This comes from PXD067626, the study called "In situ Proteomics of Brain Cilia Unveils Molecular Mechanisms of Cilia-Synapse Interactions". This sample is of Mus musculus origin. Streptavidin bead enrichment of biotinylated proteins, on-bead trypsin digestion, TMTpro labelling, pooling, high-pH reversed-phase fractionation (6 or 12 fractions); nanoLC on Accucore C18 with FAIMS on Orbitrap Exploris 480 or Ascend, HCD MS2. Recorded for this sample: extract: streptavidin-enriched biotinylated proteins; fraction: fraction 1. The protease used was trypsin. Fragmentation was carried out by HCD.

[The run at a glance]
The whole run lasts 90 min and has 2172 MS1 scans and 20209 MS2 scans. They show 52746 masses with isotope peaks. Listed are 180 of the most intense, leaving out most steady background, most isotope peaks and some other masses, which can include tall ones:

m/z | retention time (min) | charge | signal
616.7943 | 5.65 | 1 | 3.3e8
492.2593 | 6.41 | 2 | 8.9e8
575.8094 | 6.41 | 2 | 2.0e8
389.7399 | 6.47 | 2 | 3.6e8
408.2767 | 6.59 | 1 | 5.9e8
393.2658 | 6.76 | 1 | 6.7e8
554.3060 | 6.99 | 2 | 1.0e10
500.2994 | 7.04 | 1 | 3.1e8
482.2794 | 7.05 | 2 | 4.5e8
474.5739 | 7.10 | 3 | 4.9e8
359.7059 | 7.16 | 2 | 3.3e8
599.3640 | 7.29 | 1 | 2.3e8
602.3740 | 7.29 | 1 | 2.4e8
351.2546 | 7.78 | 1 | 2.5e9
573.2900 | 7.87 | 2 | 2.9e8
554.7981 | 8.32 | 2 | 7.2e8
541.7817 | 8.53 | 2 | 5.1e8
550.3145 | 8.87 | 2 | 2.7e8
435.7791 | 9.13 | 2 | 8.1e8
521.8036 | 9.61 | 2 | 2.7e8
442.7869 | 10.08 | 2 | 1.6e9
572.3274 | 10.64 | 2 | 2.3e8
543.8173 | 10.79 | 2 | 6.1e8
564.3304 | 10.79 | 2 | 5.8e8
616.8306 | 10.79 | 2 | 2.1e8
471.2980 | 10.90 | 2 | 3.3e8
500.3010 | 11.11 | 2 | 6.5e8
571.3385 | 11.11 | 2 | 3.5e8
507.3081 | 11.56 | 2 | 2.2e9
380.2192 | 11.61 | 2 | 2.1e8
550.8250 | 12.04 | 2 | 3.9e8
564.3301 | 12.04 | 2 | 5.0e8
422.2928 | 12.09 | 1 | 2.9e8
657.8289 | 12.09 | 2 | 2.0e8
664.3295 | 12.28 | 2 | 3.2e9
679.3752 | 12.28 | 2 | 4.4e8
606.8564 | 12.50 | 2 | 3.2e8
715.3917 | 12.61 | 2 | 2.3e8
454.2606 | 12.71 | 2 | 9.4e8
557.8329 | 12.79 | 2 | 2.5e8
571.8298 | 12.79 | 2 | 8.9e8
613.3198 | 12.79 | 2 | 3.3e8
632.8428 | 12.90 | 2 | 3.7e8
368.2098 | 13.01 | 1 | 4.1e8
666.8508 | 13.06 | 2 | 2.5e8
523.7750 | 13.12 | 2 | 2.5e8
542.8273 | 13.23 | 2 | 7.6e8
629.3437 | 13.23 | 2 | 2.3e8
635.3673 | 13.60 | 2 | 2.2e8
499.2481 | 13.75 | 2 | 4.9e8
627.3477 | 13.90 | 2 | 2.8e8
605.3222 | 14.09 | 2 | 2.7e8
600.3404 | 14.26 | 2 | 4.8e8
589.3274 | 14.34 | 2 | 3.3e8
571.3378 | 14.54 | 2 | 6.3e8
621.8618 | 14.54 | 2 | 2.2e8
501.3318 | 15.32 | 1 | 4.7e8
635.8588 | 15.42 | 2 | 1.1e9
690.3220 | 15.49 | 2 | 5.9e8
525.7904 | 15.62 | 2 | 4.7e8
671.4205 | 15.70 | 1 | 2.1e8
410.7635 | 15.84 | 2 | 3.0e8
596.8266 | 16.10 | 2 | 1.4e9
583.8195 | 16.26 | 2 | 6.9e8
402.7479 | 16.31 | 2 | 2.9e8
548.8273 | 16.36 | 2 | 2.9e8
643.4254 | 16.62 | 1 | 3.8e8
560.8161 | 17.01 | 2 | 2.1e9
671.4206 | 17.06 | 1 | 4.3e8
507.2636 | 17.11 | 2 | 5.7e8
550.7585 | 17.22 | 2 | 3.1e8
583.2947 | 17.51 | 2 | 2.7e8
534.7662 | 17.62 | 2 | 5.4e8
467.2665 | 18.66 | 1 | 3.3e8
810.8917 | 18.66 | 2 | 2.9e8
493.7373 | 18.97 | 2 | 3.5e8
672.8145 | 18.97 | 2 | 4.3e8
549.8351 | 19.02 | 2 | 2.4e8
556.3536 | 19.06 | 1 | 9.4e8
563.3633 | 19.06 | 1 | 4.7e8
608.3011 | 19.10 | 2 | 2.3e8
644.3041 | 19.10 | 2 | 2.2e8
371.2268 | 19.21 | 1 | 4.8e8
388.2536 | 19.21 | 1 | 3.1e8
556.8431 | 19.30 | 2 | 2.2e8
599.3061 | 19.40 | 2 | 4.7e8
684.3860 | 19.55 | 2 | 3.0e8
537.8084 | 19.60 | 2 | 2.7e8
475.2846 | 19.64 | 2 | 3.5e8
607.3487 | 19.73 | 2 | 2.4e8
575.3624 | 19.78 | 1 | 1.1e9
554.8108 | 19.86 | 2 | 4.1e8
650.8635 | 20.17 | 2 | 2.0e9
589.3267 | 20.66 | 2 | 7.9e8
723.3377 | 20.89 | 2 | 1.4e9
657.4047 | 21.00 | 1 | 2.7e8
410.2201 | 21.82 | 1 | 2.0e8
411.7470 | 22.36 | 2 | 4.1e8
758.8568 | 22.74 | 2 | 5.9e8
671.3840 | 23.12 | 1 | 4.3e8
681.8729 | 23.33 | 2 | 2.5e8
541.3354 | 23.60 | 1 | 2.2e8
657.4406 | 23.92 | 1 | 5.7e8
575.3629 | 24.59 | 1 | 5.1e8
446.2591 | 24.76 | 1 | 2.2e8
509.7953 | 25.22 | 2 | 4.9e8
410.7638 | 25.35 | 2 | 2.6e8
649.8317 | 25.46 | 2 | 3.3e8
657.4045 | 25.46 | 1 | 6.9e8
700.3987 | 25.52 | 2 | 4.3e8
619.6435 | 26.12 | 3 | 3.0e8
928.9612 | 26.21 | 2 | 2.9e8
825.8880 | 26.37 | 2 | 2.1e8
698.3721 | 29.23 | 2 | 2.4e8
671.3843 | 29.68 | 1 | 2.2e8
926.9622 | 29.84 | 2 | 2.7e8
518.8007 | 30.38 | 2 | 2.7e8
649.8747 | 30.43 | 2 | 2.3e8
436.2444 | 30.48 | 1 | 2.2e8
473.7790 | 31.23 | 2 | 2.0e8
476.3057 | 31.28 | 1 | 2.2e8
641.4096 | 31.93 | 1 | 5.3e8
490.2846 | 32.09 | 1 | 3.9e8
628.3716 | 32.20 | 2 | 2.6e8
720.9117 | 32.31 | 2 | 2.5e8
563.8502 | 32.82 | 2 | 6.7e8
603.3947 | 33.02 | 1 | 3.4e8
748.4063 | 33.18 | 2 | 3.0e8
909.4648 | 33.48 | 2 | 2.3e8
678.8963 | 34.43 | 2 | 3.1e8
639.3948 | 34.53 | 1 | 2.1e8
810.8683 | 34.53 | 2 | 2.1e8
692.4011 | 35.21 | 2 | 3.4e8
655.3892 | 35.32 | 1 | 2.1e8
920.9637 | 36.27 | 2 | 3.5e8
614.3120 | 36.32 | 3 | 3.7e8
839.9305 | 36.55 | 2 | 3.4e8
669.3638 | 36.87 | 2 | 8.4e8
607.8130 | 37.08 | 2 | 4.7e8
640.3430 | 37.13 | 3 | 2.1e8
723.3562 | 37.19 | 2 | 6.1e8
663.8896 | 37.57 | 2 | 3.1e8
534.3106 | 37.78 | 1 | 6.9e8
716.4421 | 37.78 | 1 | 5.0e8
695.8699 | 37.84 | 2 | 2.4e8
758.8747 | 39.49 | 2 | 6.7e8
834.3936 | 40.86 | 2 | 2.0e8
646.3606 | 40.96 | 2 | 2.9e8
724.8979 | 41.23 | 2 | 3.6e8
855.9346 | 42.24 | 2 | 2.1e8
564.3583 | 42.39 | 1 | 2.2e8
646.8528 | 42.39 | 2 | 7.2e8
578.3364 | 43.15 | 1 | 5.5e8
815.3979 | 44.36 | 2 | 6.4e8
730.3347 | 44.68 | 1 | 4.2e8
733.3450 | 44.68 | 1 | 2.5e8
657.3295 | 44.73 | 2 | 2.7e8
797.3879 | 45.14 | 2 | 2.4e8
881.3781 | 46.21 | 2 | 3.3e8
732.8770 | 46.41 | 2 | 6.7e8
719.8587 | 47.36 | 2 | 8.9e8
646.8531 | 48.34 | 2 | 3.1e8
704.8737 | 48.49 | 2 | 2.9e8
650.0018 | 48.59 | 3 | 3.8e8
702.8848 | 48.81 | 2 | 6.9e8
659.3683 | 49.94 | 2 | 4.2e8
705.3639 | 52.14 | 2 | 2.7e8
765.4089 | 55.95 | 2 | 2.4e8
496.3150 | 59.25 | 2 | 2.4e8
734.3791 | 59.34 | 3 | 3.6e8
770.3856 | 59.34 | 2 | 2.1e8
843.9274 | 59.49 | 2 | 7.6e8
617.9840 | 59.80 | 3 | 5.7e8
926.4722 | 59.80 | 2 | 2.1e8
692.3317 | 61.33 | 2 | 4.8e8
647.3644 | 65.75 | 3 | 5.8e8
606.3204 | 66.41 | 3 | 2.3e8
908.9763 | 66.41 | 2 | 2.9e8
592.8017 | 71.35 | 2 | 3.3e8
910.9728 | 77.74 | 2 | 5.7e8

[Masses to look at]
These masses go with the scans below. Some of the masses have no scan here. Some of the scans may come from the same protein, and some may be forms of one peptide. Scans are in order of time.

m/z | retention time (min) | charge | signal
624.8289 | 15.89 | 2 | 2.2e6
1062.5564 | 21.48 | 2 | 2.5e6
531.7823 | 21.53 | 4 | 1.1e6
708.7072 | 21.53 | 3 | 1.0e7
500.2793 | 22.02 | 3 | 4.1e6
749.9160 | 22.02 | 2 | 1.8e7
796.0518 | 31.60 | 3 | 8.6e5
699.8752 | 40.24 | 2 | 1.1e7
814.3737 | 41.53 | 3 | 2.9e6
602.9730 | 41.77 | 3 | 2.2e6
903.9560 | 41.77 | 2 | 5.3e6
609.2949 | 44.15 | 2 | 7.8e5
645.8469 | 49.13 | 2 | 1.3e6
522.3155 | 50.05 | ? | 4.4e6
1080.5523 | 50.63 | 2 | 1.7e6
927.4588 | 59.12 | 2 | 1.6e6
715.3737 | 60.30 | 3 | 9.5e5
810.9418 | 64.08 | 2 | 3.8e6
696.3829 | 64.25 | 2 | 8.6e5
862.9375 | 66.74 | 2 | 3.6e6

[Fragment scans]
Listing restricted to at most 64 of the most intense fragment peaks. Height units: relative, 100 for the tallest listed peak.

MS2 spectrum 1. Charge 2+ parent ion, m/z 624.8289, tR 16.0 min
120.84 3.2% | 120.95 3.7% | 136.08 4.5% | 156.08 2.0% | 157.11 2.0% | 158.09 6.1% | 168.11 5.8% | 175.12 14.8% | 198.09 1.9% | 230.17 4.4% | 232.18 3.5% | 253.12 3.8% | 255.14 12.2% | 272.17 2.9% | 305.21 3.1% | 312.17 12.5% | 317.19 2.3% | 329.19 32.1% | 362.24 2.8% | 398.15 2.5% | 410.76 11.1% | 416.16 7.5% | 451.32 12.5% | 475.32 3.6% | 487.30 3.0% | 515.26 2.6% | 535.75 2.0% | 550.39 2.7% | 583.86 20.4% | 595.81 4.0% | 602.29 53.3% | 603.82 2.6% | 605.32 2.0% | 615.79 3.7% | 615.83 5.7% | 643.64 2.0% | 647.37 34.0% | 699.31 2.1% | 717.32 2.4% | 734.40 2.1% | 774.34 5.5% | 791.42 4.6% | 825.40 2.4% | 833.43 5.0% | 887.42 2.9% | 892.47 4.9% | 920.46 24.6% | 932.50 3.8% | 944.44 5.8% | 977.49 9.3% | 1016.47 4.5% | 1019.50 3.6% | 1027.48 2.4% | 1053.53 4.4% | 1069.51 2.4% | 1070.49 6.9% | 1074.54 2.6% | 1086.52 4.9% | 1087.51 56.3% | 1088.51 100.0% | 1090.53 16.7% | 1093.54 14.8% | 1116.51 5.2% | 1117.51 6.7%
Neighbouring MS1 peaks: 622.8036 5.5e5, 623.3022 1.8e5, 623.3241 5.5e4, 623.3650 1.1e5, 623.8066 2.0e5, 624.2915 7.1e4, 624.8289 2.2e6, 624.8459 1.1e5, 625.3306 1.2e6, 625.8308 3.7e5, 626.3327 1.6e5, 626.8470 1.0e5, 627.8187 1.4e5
Proposed sequence: (tmtpro)-GLGDSGEGPR
Confidence: near certain, 99%
Protein: Aspartate beta-hydroxylase domain-containing protein 1 (Asphd1, Q2TA57)
Labelled peaks: [(175.12, "y1 +R"), (272.17, "y2 +P"), (329.19, "y3 +G"), (515.26, "y5 +GE"), (602.29, "y6 +S"), (717.32, "y7 +D"), (774.34, "y8 +G"), (887.42, "y9 +L"), (362.24, "b1 +(tmtpro)-G"), (475.32, "b2 +L"), (647.37, "b4 +GD"), (734.40, "b5 +S"), (791.42, "b6 +G"), (920.46, "b7 +E"), (977.49, "b8 +G"), (1074.54, "b9 +P"), (157.11, "y1-H2O"), (158.09, "y1-NH3"), (255.14, "y2-NH3"), (312.17, "y3-NH3"), (699.31, "y7-H2O"), (892.47, "a7"), (615.83, "parent-H2O²⁺"), (305.21, "tag ion")]

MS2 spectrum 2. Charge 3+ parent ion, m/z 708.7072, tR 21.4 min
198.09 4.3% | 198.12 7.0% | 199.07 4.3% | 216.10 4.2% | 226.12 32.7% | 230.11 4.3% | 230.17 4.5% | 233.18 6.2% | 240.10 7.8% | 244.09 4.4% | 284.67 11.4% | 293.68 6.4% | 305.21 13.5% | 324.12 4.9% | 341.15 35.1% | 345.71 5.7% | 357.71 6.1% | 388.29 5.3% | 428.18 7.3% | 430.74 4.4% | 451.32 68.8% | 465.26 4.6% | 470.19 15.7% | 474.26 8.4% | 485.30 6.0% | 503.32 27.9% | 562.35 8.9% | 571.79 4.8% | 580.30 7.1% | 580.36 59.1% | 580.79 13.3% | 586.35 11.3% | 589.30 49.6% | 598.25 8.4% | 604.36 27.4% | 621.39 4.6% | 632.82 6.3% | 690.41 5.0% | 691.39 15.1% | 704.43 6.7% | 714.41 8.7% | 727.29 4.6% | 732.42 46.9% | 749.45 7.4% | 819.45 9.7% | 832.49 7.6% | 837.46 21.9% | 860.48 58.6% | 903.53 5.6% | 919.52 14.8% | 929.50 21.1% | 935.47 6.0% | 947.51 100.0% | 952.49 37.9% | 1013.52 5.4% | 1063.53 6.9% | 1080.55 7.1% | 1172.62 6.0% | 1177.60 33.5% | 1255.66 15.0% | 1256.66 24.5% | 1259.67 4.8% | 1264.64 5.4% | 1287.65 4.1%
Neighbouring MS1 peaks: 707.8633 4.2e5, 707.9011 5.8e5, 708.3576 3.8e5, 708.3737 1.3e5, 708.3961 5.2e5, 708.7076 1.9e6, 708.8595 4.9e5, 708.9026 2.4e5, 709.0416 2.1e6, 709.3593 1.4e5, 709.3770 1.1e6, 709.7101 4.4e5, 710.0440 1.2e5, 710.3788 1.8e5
Proposed sequence: (tmtpro)-PTTQQSPQDEQEK(tmtpro)
Confidence: near certain, 99%
Protein: Vacuolar protein sorting-associated protein 35 (Vps35, Q9EQH3)
Labelled peaks: [(451.32, "y1 +K(tmtpro)"), (580.36, "y2 +E"), (837.46, "y4 +EQ"), (952.49, "y5 +D"), (1080.55, "y6 +Q"), (1177.60, "y7 +P"), (589.30, "y7²⁺"), (1264.64, "y8 +S"), (632.82, "y8²⁺"), (503.32, "b2 +(tmtpro)-PT"), (604.36, "b3 +T"), (732.42, "b4 +Q"), (860.48, "b5 +Q"), (947.51, "b6 +S"), (1172.62, "b8 +PQ"), (1287.65, "b9 +D"), (562.35, "y2-H2O"), (690.41, "y3-H2O"), (691.39, "y3-NH3"), (345.71, "y3-H2O²⁺"), (819.45, "y4-H2O"), (935.47, "y5-NH3"), (1063.53, "y6-NH3"), (580.30, "y7-H2O²⁺"), (580.79, "y7-NH3²⁺"), (485.30, "b2-H2O"), (586.35, "b3-H2O"), (714.41, "b4-H2O"), (929.50, "b6-H2O"), (704.43, "a4"), (832.49, "a5"), (919.52, "a6"), (198.09, "int. QS-H2O"), (198.12, "int. PQ-CO"), (216.10, "int. QS"), (226.12, "int. PQ"), (230.11, "int. TQ"), (244.09, "int. QD"), (341.15, "int. PQD"), (428.18, "int. SPQD"), (470.19, "int. PQDE"), (598.25, "int. PQDEQ"), (727.29, "int. PQDEQE"), (305.21, "tag ion")]

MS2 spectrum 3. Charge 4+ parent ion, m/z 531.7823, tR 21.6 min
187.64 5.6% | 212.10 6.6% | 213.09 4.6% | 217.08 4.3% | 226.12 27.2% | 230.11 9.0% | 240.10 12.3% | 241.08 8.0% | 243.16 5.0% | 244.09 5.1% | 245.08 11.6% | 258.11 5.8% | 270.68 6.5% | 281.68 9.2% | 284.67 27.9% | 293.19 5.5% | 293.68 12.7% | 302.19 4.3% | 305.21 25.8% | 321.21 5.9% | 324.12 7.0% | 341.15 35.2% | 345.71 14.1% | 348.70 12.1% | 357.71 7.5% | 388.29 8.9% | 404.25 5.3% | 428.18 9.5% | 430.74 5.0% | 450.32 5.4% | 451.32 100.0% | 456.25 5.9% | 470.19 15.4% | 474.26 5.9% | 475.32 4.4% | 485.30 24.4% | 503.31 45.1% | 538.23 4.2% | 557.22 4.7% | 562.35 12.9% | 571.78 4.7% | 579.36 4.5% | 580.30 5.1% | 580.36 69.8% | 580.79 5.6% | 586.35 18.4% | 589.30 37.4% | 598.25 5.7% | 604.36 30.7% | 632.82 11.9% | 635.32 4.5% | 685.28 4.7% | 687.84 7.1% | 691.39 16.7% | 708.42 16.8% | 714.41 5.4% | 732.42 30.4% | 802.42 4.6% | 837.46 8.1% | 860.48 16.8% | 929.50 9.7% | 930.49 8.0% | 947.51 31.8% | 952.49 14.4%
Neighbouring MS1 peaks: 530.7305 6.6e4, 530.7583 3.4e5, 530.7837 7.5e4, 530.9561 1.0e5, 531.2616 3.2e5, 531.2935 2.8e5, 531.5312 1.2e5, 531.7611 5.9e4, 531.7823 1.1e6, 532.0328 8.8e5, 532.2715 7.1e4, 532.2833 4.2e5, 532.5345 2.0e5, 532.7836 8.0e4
The same neutral mass as scan 2, at another charge and at about the same time. Recurring here: scan 2's b5, b6, y1, y2, y4, y5, y7²⁺ and y8²⁺.
Proposed sequence: (tmtpro)-PTTQQSPQDEQEK(tmtpro)
Confidence: near certain, 99%
Protein: Vacuolar protein sorting-associated protein 35 (Vps35, Q9EQH3)
Labelled peaks: [(451.32, "y1 +K(tmtpro)"), (580.36, "y2 +E"), (708.42, "y3 +Q"), (837.46, "y4 +E"), (952.49, "y5 +D"), (589.30, "y7²⁺ +PQ"), (632.82, "y8²⁺ +S"), (503.31, "b2 +(tmtpro)-PT"), (604.36, "b3 +T"), (732.42, "b4 +Q"), (860.48, "b5 +Q"), (947.51, "b6 +S"), (562.35, "y2-H2O"), (281.68, "y2-H2O²⁺"), (691.39, "y3-NH3"), (345.71, "y3-H2O²⁺"), (580.30, "y7-H2O²⁺"), (580.79, "y7-NH3²⁺"), (687.84, "y9-H2O²⁺"), (485.30, "b2-H2O"), (586.35, "b3-H2O"), (714.41, "b4-H2O"), (929.50, "b6-H2O"), (930.49, "b6-NH3"), (475.32, "a2"), (212.10, "int. TQ-H2O"), (217.08, "int. DE-CO"), (226.12, "int. PQ"), (230.11, "int. TQ"), (240.10, "int. EQ-H2O"), (244.09, "int. QD"), (245.08, "int. DE"), (258.11, "int. EQ"), (341.15, "int. PQD"), (428.18, "int. SPQD"), (470.19, "int. PQDE"), (598.25, "int. PQDEQ"), (305.21, "tag ion")]

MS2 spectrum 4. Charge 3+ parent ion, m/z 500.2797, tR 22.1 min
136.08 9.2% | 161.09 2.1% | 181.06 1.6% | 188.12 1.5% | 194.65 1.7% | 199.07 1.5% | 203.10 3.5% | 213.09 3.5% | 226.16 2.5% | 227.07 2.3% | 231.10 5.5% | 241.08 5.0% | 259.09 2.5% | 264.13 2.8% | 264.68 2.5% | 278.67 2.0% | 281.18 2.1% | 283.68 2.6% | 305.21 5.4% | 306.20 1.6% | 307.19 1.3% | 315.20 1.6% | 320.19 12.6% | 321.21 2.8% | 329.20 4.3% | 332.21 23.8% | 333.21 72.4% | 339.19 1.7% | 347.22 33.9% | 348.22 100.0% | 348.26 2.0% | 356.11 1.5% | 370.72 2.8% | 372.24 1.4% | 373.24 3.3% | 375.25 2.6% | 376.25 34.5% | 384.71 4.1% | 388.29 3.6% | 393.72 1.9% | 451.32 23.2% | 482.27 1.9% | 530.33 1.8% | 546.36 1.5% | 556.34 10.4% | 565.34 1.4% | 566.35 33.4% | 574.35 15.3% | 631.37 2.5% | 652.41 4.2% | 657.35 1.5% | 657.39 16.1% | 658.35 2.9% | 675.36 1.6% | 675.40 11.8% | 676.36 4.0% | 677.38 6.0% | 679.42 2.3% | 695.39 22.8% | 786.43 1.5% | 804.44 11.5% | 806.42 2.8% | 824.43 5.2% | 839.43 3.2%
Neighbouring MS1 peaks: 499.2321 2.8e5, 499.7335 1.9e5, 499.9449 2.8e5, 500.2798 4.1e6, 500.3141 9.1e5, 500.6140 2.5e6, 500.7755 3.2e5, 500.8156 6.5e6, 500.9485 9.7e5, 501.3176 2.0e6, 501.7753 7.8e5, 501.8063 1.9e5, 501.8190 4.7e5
Proposed sequence: (tmtpro)-APTTEEDK(tmtpro)
Confidence: near certain, 99%
Protein: Eukaryotic translation initiation factor 3 subunit C (Eif3c, Q8R1B4)
Labelled peaks: [(451.32, "y1 +K(tmtpro)"), (226.16, "y1²⁺"), (566.35, "y2 +D"), (283.68, "y2²⁺"), (695.39, "y3 +E"), (824.43, "y4 +E"), (376.25, "b1 +(tmtpro)-A"), (574.35, "b3 +PT"), (675.40, "b4 +T"), (804.44, "b5 +E"), (677.38, "y3-H2O"), (339.19, "y3-H2O²⁺"), (806.42, "y4-H2O"), (556.34, "b3-H2O"), (657.39, "b4-H2O"), (786.43, "b5-H2O"), (348.26, "a1"), (546.36, "a3"), (305.21, "tag ion")]

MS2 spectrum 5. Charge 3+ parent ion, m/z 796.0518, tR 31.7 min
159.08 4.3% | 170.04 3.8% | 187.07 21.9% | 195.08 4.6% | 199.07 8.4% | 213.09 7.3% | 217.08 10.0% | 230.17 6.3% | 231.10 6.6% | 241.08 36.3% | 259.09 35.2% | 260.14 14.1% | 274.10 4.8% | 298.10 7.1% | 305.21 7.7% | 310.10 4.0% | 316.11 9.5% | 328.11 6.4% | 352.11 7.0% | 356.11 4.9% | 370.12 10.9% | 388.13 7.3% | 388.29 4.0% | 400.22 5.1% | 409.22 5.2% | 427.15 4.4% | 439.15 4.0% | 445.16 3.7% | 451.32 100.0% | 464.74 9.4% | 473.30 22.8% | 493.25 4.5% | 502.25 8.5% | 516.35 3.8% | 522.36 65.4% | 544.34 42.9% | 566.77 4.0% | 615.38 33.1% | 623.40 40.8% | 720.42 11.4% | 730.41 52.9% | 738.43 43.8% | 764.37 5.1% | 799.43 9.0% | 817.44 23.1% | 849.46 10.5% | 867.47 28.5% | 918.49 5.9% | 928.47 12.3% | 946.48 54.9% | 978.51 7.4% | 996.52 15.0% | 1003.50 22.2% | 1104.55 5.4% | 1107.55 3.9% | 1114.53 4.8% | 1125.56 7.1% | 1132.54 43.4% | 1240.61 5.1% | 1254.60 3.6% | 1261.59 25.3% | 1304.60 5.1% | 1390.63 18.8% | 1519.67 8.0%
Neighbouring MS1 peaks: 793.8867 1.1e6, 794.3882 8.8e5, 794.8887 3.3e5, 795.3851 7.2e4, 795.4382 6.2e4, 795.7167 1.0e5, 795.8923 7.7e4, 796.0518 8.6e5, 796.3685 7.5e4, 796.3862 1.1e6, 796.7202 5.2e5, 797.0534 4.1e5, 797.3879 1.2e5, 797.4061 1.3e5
Proposed sequence: (tmtpro)-PAAADSEGEEEEEDTAK(tmtpro)
Confidence: near certain, 99%
Protein: ATP-binding cassette sub-family F member 1 (Abcf1, Q6P542)
Labelled peaks: [(451.32, "y1 +K(tmtpro)"), (522.36, "y2 +A"), (623.40, "y3 +T"), (738.43, "y4 +D"), (867.47, "y5 +E"), (996.52, "y6 +E"), (1125.56, "y7 +E"), (1254.60, "y8 +E"), (473.30, "b2 +(tmtpro)-PA"), (544.34, "b3 +A"), (615.38, "b4 +A"), (730.41, "b5 +D"), (817.44, "b6 +S"), (946.48, "b7 +E"), (1003.50, "b8 +G"), (1132.54, "b9 +E"), (1261.59, "b10 +E"), (1390.63, "b11 +E"), (1519.67, "b12 +E"), (720.42, "y4-H2O"), (849.46, "y5-H2O"), (978.51, "y6-H2O"), (1107.55, "y7-H2O"), (799.43, "b6-H2O"), (928.47, "b7-H2O"), (1114.53, "b9-H2O"), (516.35, "a3"), (918.49, "a7"), (1104.55, "a9"), (159.08, "int. AD-CO"), (187.07, "int. AD"), (199.07, "int. SE-H2O"), (217.08, "int. SE"), (231.10, "int. EE-CO"), (241.08, "int. EE-H2O"), (259.09, "int. EE"), (274.10, "int. ADS"), (298.10, "int. EGE-H2O"), (316.11, "int. EGE"), (370.12, "int. EEE-H2O"), (388.13, "int. EEE"), (445.16, "int. EGEE"), (305.21, "tag ion")]

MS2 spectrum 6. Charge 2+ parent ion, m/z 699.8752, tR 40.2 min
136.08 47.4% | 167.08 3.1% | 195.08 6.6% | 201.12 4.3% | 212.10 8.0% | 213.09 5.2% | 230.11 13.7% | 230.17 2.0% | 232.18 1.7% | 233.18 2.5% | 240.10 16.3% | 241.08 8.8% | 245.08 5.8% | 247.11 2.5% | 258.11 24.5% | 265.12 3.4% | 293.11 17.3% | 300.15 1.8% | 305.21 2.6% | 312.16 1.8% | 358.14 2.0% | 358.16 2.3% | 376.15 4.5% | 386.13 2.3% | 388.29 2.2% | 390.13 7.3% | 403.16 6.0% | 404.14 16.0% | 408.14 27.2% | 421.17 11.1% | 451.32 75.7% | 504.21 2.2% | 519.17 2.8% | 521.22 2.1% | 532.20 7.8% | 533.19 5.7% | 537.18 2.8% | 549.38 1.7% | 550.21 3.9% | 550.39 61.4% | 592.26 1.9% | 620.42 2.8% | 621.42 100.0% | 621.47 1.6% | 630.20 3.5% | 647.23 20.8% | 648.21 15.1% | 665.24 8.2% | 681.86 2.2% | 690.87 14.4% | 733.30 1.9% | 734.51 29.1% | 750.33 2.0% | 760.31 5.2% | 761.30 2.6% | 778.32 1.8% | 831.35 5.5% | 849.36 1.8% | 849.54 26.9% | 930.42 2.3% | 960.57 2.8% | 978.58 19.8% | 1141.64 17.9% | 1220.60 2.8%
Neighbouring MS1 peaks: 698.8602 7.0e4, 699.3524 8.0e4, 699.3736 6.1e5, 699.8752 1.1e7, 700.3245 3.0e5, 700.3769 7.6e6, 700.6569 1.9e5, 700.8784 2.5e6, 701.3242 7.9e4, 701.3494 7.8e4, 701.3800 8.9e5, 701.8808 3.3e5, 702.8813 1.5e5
Proposed sequence: QEYEDIAVK(tmtpro)
Confidence: near certain, 99%
Protein: UDP-N-acetylglucosamine--peptide N-acetylglucosaminyltransferase 110 kDa subunit (Ogt, Q8CGY8)
Labelled peaks: [(451.32, "y1 +K(tmtpro)"), (550.39, "y2 +V"), (621.42, "y3 +A"), (734.51, "y4 +I"), (849.54, "y5 +D"), (978.58, "y6 +E"), (1141.64, "y7 +Y"), (258.11, "b2 +QE"), (421.17, "b3 +Y"), (550.21, "b4 +E"), (665.24, "b5 +D"), (778.32, "b6 +I"), (849.36, "b7 +A"), (960.57, "y6-H2O"), (240.10, "b2-H2O"), (241.08, "b2-NH3"), (403.16, "b3-H2O"), (404.14, "b3-NH3"), (532.20, "b4-H2O"), (533.19, "b4-NH3"), (647.23, "b5-H2O"), (648.21, "b5-NH3"), (760.31, "b6-H2O"), (761.30, "b6-NH3"), (831.35, "b7-H2O"), (930.42, "b8-H2O"), (230.11, "a2"), (750.33, "a6"), (690.87, "parent-H2O²⁺"), (245.08, "int. ED"), (265.12, "int. EY-CO"), (293.11, "int. EY"), (300.15, "int. DIA"), (358.16, "int. EDI"), (390.13, "int. YED-H2O"), (408.14, "int. YED"), (521.22, "int. YEDI"), (537.18, "int. EYED"), (136.08, "imm Y"), (305.21, "tag ion")]

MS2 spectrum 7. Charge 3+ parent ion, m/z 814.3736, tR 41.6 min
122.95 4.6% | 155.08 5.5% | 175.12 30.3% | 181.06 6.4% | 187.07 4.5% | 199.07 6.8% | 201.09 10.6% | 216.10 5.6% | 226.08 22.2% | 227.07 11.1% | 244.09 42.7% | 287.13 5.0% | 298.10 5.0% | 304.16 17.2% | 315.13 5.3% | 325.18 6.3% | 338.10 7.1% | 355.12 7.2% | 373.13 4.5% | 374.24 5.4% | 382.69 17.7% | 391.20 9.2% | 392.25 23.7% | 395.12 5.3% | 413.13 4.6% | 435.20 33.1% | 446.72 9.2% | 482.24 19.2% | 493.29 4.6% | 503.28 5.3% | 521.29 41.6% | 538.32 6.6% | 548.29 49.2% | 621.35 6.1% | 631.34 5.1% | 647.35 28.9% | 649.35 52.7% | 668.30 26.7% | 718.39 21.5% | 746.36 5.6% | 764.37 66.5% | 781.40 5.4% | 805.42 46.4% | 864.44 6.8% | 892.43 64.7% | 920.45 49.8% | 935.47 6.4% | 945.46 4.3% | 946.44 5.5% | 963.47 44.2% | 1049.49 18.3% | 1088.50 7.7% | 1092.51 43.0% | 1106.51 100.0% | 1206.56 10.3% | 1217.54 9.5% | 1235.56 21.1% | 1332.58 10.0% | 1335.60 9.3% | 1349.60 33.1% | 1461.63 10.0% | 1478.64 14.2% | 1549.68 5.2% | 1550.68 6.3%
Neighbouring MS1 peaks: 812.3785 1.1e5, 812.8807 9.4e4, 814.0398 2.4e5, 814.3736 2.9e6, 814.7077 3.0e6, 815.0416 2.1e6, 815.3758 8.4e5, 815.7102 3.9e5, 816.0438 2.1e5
Proposed sequence: (tmtpro)-SEQDQAENEGEDSAVLMER
Confidence: near certain, 99%
Protein: Eukaryotic translation initiation factor 3 subunit C (Eif3c, Q8R1B4)
Labelled peaks: [(175.12, "y1 +R"), (304.16, "y2 +E"), (435.20, "y3 +M"), (548.29, "y4 +L"), (647.35, "y5 +V"), (718.39, "y6 +A"), (805.42, "y7 +S"), (920.45, "y8 +D"), (1049.49, "y9 +E"), (1106.51, "y10 +G"), (1235.56, "y11 +E"), (1349.60, "y12 +N"), (1478.64, "y13 +E"), (1549.68, "y14 +A"), (392.25, "b1 +(tmtpro)-S"), (521.29, "b2 +E"), (649.35, "b3 +Q"), (764.37, "b4 +D"), (892.43, "b5 +Q"), (963.47, "b6 +A"), (1092.51, "b7 +E"), (1206.56, "b8 +N"), (1335.60, "b9 +E"), (287.13, "y2-NH3"), (1088.50, "y10-H2O"), (1217.54, "y11-H2O"), (1332.58, "y12-NH3"), (1461.63, "y13-NH3"), (503.28, "b2-H2O"), (631.34, "b3-H2O"), (746.36, "b4-H2O"), (945.46, "b6-H2O"), (946.44, "b6-NH3"), (493.29, "a2"), (621.35, "a3"), (864.44, "a5"), (935.47, "a6"), (187.07, "int. EG"), (201.09, "int. AE"), (216.10, "int. QD-CO"), (244.09, "int. QD"), (315.13, "int. DQA"), (355.12, "int. EQD-H2O"), (373.13, "int. EQD"), (1550.68, "y14 13C")]

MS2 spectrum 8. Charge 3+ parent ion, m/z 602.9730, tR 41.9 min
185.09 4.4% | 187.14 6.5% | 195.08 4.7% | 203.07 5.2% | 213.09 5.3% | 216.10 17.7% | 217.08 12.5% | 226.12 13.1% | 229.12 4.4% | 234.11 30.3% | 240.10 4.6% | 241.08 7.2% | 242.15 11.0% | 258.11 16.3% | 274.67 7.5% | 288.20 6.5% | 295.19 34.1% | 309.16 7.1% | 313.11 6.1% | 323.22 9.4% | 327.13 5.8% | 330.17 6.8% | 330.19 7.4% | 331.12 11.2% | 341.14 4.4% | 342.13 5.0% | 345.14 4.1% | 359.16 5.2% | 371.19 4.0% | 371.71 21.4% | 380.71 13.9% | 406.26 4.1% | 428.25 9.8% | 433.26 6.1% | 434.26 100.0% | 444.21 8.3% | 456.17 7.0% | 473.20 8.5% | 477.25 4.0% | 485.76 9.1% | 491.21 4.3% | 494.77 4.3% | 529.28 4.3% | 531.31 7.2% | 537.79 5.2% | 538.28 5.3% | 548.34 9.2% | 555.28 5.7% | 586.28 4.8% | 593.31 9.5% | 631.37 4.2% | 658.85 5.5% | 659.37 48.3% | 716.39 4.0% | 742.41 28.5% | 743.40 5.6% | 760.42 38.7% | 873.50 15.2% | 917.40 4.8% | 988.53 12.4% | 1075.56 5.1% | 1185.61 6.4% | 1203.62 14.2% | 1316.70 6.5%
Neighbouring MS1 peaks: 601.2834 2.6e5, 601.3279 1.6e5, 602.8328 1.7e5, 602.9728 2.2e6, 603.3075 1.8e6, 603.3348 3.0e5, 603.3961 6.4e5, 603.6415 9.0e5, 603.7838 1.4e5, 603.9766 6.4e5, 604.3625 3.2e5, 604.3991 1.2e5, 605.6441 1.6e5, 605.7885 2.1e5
Proposed sequence: (tmtpro)-EPQTLDSQIQETN
Confidence: near certain, 99%
Protein: a variant or close relative of Microtubule-associated protein 4 (Map4, P27546)
Labelled peaks: [(234.11, "y2 +TN"), (491.21, "y4 +QE"), (434.26, "b1 +(tmtpro)-E"), (531.31, "b2 +P"), (659.37, "b3 +Q"), (760.42, "b4 +T"), (873.50, "b5 +L"), (988.53, "b6 +D"), (1075.56, "b7 +S"), (1203.62, "b8 +Q"), (1316.70, "b9 +I"), (216.10, "y2-H2O"), (217.08, "y2-NH3"), (345.14, "y3-H2O"), (473.20, "y4-H2O"), (586.28, "y5-H2O"), (742.41, "b4-H2O"), (743.40, "b4-NH3"), (1185.61, "b8-H2O"), (406.26, "a1"), (631.37, "a3"), (203.07, "int. DS"), (226.12, "int. PQ"), (229.12, "int. LD"), (240.10, "int. QE-H2O"), (242.15, "int. QI"), (258.11, "int. QE"), (313.11, "int. DSQ-H2O"), (330.17, "int. TLD"), (331.12, "int. DSQ"), (341.14, "int. QET-H2O"), (359.16, "int. QET"), (371.19, "int. IQE"), (444.21, "int. LDSQ"), (555.28, "int. PQTLD")]

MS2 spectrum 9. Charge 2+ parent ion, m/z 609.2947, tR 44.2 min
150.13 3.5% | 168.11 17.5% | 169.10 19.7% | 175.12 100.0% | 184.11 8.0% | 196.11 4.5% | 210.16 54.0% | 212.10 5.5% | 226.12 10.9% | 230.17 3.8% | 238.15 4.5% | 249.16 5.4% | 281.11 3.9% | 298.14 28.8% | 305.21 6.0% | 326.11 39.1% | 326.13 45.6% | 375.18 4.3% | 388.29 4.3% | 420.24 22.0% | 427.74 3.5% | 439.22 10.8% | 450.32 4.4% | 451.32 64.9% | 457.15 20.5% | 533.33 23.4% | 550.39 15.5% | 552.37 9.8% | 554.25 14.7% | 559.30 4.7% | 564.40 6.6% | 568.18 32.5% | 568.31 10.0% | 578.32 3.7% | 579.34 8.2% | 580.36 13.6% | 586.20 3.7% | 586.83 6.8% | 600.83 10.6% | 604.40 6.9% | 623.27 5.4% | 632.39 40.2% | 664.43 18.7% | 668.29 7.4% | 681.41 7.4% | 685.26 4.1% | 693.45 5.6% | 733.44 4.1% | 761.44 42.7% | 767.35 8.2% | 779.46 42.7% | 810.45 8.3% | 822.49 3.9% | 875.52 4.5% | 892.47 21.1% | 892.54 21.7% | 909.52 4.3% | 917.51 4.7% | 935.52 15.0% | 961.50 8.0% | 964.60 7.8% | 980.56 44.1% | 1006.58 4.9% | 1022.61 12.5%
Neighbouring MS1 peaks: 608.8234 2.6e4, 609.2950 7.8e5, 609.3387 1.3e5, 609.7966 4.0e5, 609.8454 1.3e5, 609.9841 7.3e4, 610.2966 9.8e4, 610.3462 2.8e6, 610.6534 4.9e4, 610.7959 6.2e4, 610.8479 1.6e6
Proposed sequence: (tmtpro)-DLVEMC(triox)R
Confidence: very likely, 90%
Protein: Vacuolar protein sorting-associated protein 35 (Vps35, Q9EQH3)
Labelled peaks: [(175.12, "y1 +R"), (326.11, "y2 +C(triox)"), (457.15, "y3 +M"), (586.20, "y4 +E"), (685.26, "y5 +V"), (420.24, "b1 +(tmtpro)-D"), (533.33, "b2 +L"), (632.39, "b3 +V"), (761.44, "b4 +E"), (892.47, "b5 +M"), (568.18, "y4-H2O"), (604.40, "a3"), (733.44, "a4"), (305.21, "tag ion")]

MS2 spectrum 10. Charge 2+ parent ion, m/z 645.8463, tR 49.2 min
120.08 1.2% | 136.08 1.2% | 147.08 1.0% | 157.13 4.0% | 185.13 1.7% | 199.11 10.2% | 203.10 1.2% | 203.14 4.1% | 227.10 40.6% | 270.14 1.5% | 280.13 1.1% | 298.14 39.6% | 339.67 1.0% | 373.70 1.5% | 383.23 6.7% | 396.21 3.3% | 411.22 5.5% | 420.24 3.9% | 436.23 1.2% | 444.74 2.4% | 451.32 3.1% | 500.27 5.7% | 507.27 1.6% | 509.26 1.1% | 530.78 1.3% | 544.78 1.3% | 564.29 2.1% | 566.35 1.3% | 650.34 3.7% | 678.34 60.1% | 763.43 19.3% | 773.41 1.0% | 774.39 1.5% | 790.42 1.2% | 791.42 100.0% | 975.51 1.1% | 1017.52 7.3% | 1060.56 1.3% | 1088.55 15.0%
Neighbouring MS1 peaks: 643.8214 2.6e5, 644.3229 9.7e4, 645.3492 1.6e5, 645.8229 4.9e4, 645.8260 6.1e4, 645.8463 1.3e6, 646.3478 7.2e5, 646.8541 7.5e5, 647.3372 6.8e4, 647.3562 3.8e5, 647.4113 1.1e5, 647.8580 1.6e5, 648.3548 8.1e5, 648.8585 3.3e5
Proposed sequence: (tmtpro)-DSGNIPEAIA
Confidence: near certain, 99%
Protein: UDP-N-acetylglucosamine--peptide N-acetylglucosaminyltransferase 110 kDa subunit (Ogt, Q8CGY8)
Labelled peaks: [(203.14, "y2 +IA"), (500.27, "y5 +PEA"), (420.24, "b1 +(tmtpro)-D"), (507.27, "b2 +S"), (564.29, "b3 +G"), (678.34, "b4 +N"), (791.42, "b5 +I"), (1017.52, "b7 +PE"), (1088.55, "b8 +A"), (185.13, "y2-H2O"), (773.41, "b5-H2O"), (774.39, "b5-NH3"), (650.34, "a4"), (763.43, "a5"), (1060.56, "a8"), (199.11, "int. PE-CO"), (227.10, "int. PE"), (280.13, "int. PEA-H2O"), (298.14, "int. PEA"), (411.22, "int. IPEA")]

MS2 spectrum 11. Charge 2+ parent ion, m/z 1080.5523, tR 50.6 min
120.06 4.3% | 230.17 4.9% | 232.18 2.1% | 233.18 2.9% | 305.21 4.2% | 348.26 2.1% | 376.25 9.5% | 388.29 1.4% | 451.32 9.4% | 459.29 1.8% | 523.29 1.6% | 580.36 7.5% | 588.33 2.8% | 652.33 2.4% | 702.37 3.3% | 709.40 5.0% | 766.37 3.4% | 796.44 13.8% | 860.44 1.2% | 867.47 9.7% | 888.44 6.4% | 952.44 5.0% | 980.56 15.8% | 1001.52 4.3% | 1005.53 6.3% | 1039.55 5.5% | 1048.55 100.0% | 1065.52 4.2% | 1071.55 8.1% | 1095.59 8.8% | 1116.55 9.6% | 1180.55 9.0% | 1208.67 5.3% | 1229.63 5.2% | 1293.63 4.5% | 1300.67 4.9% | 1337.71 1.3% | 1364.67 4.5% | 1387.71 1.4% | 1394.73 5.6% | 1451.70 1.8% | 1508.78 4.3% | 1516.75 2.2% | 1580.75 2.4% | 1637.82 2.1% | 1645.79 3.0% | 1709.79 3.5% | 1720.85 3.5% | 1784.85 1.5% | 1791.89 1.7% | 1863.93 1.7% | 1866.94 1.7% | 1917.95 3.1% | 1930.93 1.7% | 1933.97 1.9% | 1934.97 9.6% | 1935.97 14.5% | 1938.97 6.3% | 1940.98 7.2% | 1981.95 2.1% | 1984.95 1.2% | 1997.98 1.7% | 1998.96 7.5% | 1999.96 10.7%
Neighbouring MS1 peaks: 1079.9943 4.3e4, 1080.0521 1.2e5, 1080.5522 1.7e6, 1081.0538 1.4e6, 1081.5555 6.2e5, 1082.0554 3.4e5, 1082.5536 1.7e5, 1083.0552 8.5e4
Proposed sequence: (tmtpro)-AM(ox)ENGEIDLASEEK(tmtpro)
Confidence: near certain, 99%
Protein: Oxysterol-binding protein-related protein 1 (Osbpl1a, Q91XL9)
Labelled peaks: [(451.32, "y1 +K(tmtpro)"), (580.36, "y2 +E"), (709.40, "y3 +E"), (796.44, "y4 +S"), (867.47, "y5 +A"), (980.56, "y6 +L"), (1095.59, "y7 +D"), (1208.67, "y8 +I"), (1337.71, "y9 +E"), (1394.73, "y10 +G"), (1508.78, "y11 +N"), (1637.82, "y12 +E"), (1784.85, "y13 +M(ox)"), (376.25, "b1 +(tmtpro)-A"), (523.29, "b2 +M(ox)"), (652.33, "b3 +E"), (766.37, "b4 +N"), (952.44, "b6 +GE"), (1065.52, "b7 +I"), (1180.55, "b8 +D"), (1293.63, "b9 +L"), (1364.67, "b10 +A"), (1451.70, "b11 +S"), (1580.75, "b12 +E"), (1709.79, "b13 +E"), (1720.85, "y13-CH4SO"), (459.29, "b2-CH4SO"), (588.33, "b3-CH4SO"), (702.37, "b4-CH4SO"), (888.44, "b6-CH4SO"), (1001.52, "b7-CH4SO"), (1116.55, "b8-CH4SO"), (1229.63, "b9-CH4SO"), (1300.67, "b10-CH4SO"), (1387.71, "b11-CH4SO"), (1516.75, "b12-CH4SO"), (1645.79, "b13-CH4SO"), (348.26, "a1"), (1048.55, "parent-CH4SO²⁺"), (1071.55, "parent-H2O²⁺"), (305.21, "tag ion")]

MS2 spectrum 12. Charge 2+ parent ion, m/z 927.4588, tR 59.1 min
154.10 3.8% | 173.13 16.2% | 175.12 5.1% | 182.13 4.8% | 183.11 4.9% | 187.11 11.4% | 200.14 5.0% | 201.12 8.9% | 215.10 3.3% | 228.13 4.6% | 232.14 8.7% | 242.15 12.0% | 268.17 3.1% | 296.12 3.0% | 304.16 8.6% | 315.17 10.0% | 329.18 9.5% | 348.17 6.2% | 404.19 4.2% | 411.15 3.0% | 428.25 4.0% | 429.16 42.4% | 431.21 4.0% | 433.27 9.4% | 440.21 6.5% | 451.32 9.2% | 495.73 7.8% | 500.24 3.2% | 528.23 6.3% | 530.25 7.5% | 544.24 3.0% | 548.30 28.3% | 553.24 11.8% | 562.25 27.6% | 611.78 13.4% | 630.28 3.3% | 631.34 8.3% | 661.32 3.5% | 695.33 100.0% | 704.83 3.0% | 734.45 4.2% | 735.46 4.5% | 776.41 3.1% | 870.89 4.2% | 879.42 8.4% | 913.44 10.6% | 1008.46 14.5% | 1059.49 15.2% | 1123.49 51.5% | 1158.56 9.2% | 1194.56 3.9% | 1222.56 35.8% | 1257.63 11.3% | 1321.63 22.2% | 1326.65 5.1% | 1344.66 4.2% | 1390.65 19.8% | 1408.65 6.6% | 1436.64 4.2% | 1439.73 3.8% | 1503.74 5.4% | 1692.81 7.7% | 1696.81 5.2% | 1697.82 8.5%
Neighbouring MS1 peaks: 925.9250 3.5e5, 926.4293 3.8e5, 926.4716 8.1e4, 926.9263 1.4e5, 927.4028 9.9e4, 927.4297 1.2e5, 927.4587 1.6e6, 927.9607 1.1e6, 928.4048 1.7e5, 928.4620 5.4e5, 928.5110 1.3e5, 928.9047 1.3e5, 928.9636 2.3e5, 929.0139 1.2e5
Proposed sequence: (tmtpro)-QDM(ox)PSEDVVSLQVS
Confidence: near certain, 99%
Protein: Vacuolar protein sorting-associated protein 35 (Vps35, Q9EQH3)
Labelled peaks: [(433.27, "b1 +(tmtpro)-Q"), (548.30, "b2 +D"), (695.33, "b3 +M(ox)"), (879.42, "b5 +PS"), (1008.46, "b6 +E"), (1123.49, "b7 +D"), (1222.56, "b8 +V"), (1321.63, "b9 +V"), (1408.65, "b10 +S"), (187.11, "y2-H2O"), (315.17, "y3-H2O"), (428.25, "y4-H2O"), (631.34, "b3-CH4SO"), (1059.49, "b7-CH4SO"), (1158.56, "b8-CH4SO"), (1257.63, "b9-CH4SO"), (1344.66, "b10-CH4SO"), (1390.65, "b10-H2O"), (1503.74, "b11-H2O"), (1194.56, "a8"), (173.13, "int. SL-CO"), (183.11, "int. SL-H2O"), (200.14, "int. QV-CO"), (201.12, "int. SL"), (215.10, "int. DV"), (228.13, "int. QV"), (242.15, "int. LQ"), (329.18, "int. SLQ"), (429.16, "int. PSED"), (528.23, "int. PSEDV")]

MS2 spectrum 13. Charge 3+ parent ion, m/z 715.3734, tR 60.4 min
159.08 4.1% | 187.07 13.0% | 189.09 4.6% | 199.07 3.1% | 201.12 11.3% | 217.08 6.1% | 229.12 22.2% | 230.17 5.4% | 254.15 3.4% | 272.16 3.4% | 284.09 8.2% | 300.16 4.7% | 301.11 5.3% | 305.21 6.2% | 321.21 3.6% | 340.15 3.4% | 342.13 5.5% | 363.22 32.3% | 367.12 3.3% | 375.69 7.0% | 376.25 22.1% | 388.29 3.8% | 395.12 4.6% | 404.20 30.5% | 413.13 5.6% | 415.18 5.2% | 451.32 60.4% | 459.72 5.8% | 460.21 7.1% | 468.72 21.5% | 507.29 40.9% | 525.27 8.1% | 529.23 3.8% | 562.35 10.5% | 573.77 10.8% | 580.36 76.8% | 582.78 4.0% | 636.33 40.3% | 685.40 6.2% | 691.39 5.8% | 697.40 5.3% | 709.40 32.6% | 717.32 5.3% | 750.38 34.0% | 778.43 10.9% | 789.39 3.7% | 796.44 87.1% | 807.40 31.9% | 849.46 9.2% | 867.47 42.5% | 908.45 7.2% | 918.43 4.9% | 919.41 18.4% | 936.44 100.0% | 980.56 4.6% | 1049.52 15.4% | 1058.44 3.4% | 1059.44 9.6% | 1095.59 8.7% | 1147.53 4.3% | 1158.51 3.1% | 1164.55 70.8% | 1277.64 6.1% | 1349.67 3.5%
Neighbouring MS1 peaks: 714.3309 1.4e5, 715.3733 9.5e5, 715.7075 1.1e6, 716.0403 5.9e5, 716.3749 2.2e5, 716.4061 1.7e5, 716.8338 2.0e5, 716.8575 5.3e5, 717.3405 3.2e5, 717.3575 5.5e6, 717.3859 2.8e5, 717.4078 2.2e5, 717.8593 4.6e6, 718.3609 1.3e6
Compared with scan 11, the neutral mass is about 15.99 Da lighter. Recurring here: that scan's b1, y1, y2, y3, y4, y5, y6 and y7. Moved by the same mass: that scan's b2 to 507.29, b3 to 636.33, b4 to 750.38, b6 to 936.44, b7 to 1049.52.
Proposed sequence: (tmtpro)-AMENGEIDLASEEK(tmtpro)
Confidence: near certain, 99%
Protein: Oxysterol-binding protein-related protein 1 (Osbpl1a, Q91XL9)
Labelled peaks: [(451.32, "y1 +K(tmtpro)"), (580.36, "y2 +E"), (709.40, "y3 +E"), (796.44, "y4 +S"), (867.47, "y5 +A"), (980.56, "y6 +L"), (1095.59, "y7 +D"), (376.25, "b1 +(tmtpro)-A"), (507.29, "b2 +M"), (636.33, "b3 +E"), (750.38, "b4 +N"), (807.40, "b5 +G"), (936.44, "b6 +E"), (1049.52, "b7 +I"), (1164.55, "b8 +D"), (1277.64, "b9 +L"), (562.35, "y2-H2O"), (691.39, "y3-H2O"), (778.43, "y4-H2O"), (849.46, "y5-H2O"), (789.39, "b5-H2O"), (918.43, "b6-H2O"), (919.41, "b6-NH3"), (1147.53, "b8-NH3"), (908.45, "a6"), (159.08, "int. AS"), (187.07, "int. GE"), (189.09, "int. SE-CO"), (199.07, "int. SE-H2O"), (201.12, "int. ID-CO"), (217.08, "int. SE"), (229.12, "int. ID"), (254.15, "int. LAS-H2O"), (272.16, "int. LAS"), (300.16, "int. GEI"), (301.11, "int. ENG"), (415.18, "int. GEID"), (305.21, "tag ion")]

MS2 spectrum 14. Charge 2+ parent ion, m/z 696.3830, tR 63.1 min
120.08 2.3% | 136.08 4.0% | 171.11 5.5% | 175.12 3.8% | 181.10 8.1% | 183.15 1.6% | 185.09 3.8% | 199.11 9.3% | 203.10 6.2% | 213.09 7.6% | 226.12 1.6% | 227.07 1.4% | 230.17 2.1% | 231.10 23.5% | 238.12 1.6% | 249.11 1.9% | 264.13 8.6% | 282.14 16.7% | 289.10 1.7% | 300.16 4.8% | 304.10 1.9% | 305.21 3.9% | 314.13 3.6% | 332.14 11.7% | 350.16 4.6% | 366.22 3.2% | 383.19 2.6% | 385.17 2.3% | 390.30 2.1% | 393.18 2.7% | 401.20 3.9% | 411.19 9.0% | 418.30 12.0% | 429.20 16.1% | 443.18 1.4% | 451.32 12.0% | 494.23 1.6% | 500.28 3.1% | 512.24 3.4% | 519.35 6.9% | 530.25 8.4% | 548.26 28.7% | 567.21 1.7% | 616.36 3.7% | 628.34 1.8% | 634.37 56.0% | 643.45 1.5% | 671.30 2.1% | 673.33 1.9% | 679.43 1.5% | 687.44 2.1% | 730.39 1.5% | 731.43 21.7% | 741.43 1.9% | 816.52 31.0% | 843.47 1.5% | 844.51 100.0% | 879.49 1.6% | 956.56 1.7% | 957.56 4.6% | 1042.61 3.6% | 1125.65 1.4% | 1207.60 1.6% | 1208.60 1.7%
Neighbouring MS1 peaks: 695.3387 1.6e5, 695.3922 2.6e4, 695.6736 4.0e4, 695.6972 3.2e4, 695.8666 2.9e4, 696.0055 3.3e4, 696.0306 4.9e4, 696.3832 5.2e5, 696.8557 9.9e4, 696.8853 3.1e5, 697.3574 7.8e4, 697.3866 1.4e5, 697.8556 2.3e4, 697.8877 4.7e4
Proposed sequence: (tmtpro)-LTDPIPTTET
Confidence: near certain, 99%
Protein: AP2-associated protein kinase 1 (Aak1, Q3UHJ0)
Labelled peaks: [(249.11, "y2 +ET"), (350.16, "y3 +T"), (548.26, "y5 +PT"), (418.30, "b1 +(tmtpro)-L"), (519.35, "b2 +T"), (634.37, "b3 +D"), (731.43, "b4 +P"), (844.51, "b5 +I"), (1042.61, "b7 +PT"), (231.10, "y2-H2O"), (332.14, "y3-H2O"), (530.25, "y5-H2O"), (616.36, "b3-H2O"), (1125.65, "b8-H2O"), (390.30, "a1"), (816.52, "a5"), (171.11, "int. PT-CO"), (181.10, "int. PT-H2O"), (185.09, "int. DP-CO"), (199.11, "int. PT"), (203.10, "int. TT"), (213.09, "int. DP"), (282.14, "int. PTT-H2O"), (300.16, "int. PTT"), (314.13, "int. TDP"), (429.20, "int. PTTE"), (305.21, "tag ion")]

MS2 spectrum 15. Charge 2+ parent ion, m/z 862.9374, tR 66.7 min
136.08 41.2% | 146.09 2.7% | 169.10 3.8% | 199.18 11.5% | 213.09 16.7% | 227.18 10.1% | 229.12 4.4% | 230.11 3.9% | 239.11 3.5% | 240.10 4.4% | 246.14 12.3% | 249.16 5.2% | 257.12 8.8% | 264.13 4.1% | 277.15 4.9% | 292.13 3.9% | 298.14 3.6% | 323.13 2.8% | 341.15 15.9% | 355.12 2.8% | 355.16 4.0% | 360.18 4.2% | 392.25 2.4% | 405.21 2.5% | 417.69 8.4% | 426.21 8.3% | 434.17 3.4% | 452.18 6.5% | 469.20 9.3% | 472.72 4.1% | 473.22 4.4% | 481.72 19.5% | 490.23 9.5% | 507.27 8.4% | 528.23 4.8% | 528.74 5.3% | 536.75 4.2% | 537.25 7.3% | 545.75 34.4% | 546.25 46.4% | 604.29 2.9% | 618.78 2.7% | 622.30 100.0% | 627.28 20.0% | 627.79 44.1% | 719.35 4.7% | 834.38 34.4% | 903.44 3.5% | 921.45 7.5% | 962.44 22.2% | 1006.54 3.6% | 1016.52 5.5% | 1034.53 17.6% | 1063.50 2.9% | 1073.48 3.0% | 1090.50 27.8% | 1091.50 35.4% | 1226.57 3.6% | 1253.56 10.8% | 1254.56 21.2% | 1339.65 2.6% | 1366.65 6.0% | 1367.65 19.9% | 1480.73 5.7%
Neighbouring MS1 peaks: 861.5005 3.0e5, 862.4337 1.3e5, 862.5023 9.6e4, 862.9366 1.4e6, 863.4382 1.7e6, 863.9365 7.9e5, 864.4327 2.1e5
Proposed sequence: (tmtpro)-SDDPDQQYLILN
Confidence: near certain, 99%
Protein: Vacuolar protein sorting-associated protein 35 (Vps35, Q9EQH3)
Labelled peaks: [(246.14, "y2 +LN"), (392.25, "b1 +(tmtpro)-S"), (507.27, "b2 +D"), (622.30, "b3 +D"), (719.35, "b4 +P"), (834.38, "b5 +D"), (962.44, "b6 +Q"), (1090.50, "b7 +Q"), (1253.56, "b8 +Y"), (1366.65, "b9 +L"), (229.12, "y2-NH3"), (604.29, "b3-H2O"), (1073.48, "b7-NH3"), (341.15, "int. PDQ"), (405.21, "int. QYL"), (469.20, "int. PDQQ"), (136.08, "imm Y"), (1091.50, "b7 13C")]

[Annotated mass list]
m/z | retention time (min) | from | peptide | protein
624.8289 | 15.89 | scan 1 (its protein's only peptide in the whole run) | (tmtpro)-GLGDSGEGPR | Asphd1 (rests on one peptide)
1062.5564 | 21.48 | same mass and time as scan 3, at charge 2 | (tmtpro)-PTTQQSPQDEQEK(tmtpro) | Vps35
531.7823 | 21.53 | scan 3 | (tmtpro)-PTTQQSPQDEQEK(tmtpro) | Vps35
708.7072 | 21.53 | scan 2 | (tmtpro)-PTTQQSPQDEQEK(tmtpro) | Vps35
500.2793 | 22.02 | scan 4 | (tmtpro)-APTTEEDK(tmtpro) | Eif3c
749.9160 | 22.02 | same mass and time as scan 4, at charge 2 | (tmtpro)-APTTEEDK(tmtpro) | Eif3c
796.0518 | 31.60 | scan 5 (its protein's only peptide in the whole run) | (tmtpro)-PAAADSEGEEEEEDTAK(tmtpro) | Abcf1 (rests on one peptide)
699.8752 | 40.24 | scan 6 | QEYEDIAVK(tmtpro) | Ogt
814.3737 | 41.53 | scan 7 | (tmtpro)-SEQDQAENEGEDSAVLMER | Eif3c
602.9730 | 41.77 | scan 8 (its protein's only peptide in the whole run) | (tmtpro)-EPQTLDSQIQETN | a variant or close relative of Map4 (rests on one peptide)
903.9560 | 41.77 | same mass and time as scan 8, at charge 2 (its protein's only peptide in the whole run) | (tmtpro)-EPQTLDSQIQETN | a variant or close relative of Map4 (rests on one peptide)
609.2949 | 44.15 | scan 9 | (tmtpro)-DLVEMC(triox)R | Vps35
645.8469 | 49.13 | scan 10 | (tmtpro)-DSGNIPEAIA | Ogt
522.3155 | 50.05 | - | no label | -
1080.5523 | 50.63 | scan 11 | (tmtpro)-AM(ox)ENGEIDLASEEK(tmtpro) | Osbpl1a
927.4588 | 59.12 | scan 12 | (tmtpro)-QDM(ox)PSEDVVSLQVS | Vps35
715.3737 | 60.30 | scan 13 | (tmtpro)-AMENGEIDLASEEK(tmtpro) | Osbpl1a
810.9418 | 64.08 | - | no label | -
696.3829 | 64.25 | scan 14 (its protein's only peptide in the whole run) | (tmtpro)-LTDPIPTTET | Aak1 (rests on one peptide)
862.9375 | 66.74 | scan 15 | (tmtpro)-SDDPDQQYLILN | Vps35

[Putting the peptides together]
- Scans 2, 3, 9, 12 and 15: 4 peptides of Vacuolar protein sorting-associated protein 35 (Vps35, Q9EQH3). These scans cover residues 2-14, 132-138, 340-353 and 500-511 of its 796 residues.
- Scans 4 and 7: 2 peptides of Eukaryotic translation initiation factor 3 subunit C (Eif3c, Q8R1B4). These scans cover residues 258-265 and 530-548 of its 911 residues.
- Scans 6 and 10: 2 peptides of UDP-N-acetylglucosamine--peptide N-acetylglucosaminyltransferase 110 kDa subunit (Ogt, Q8CGY8). These scans cover residues 441-450 and 974-982 of its 1046 residues.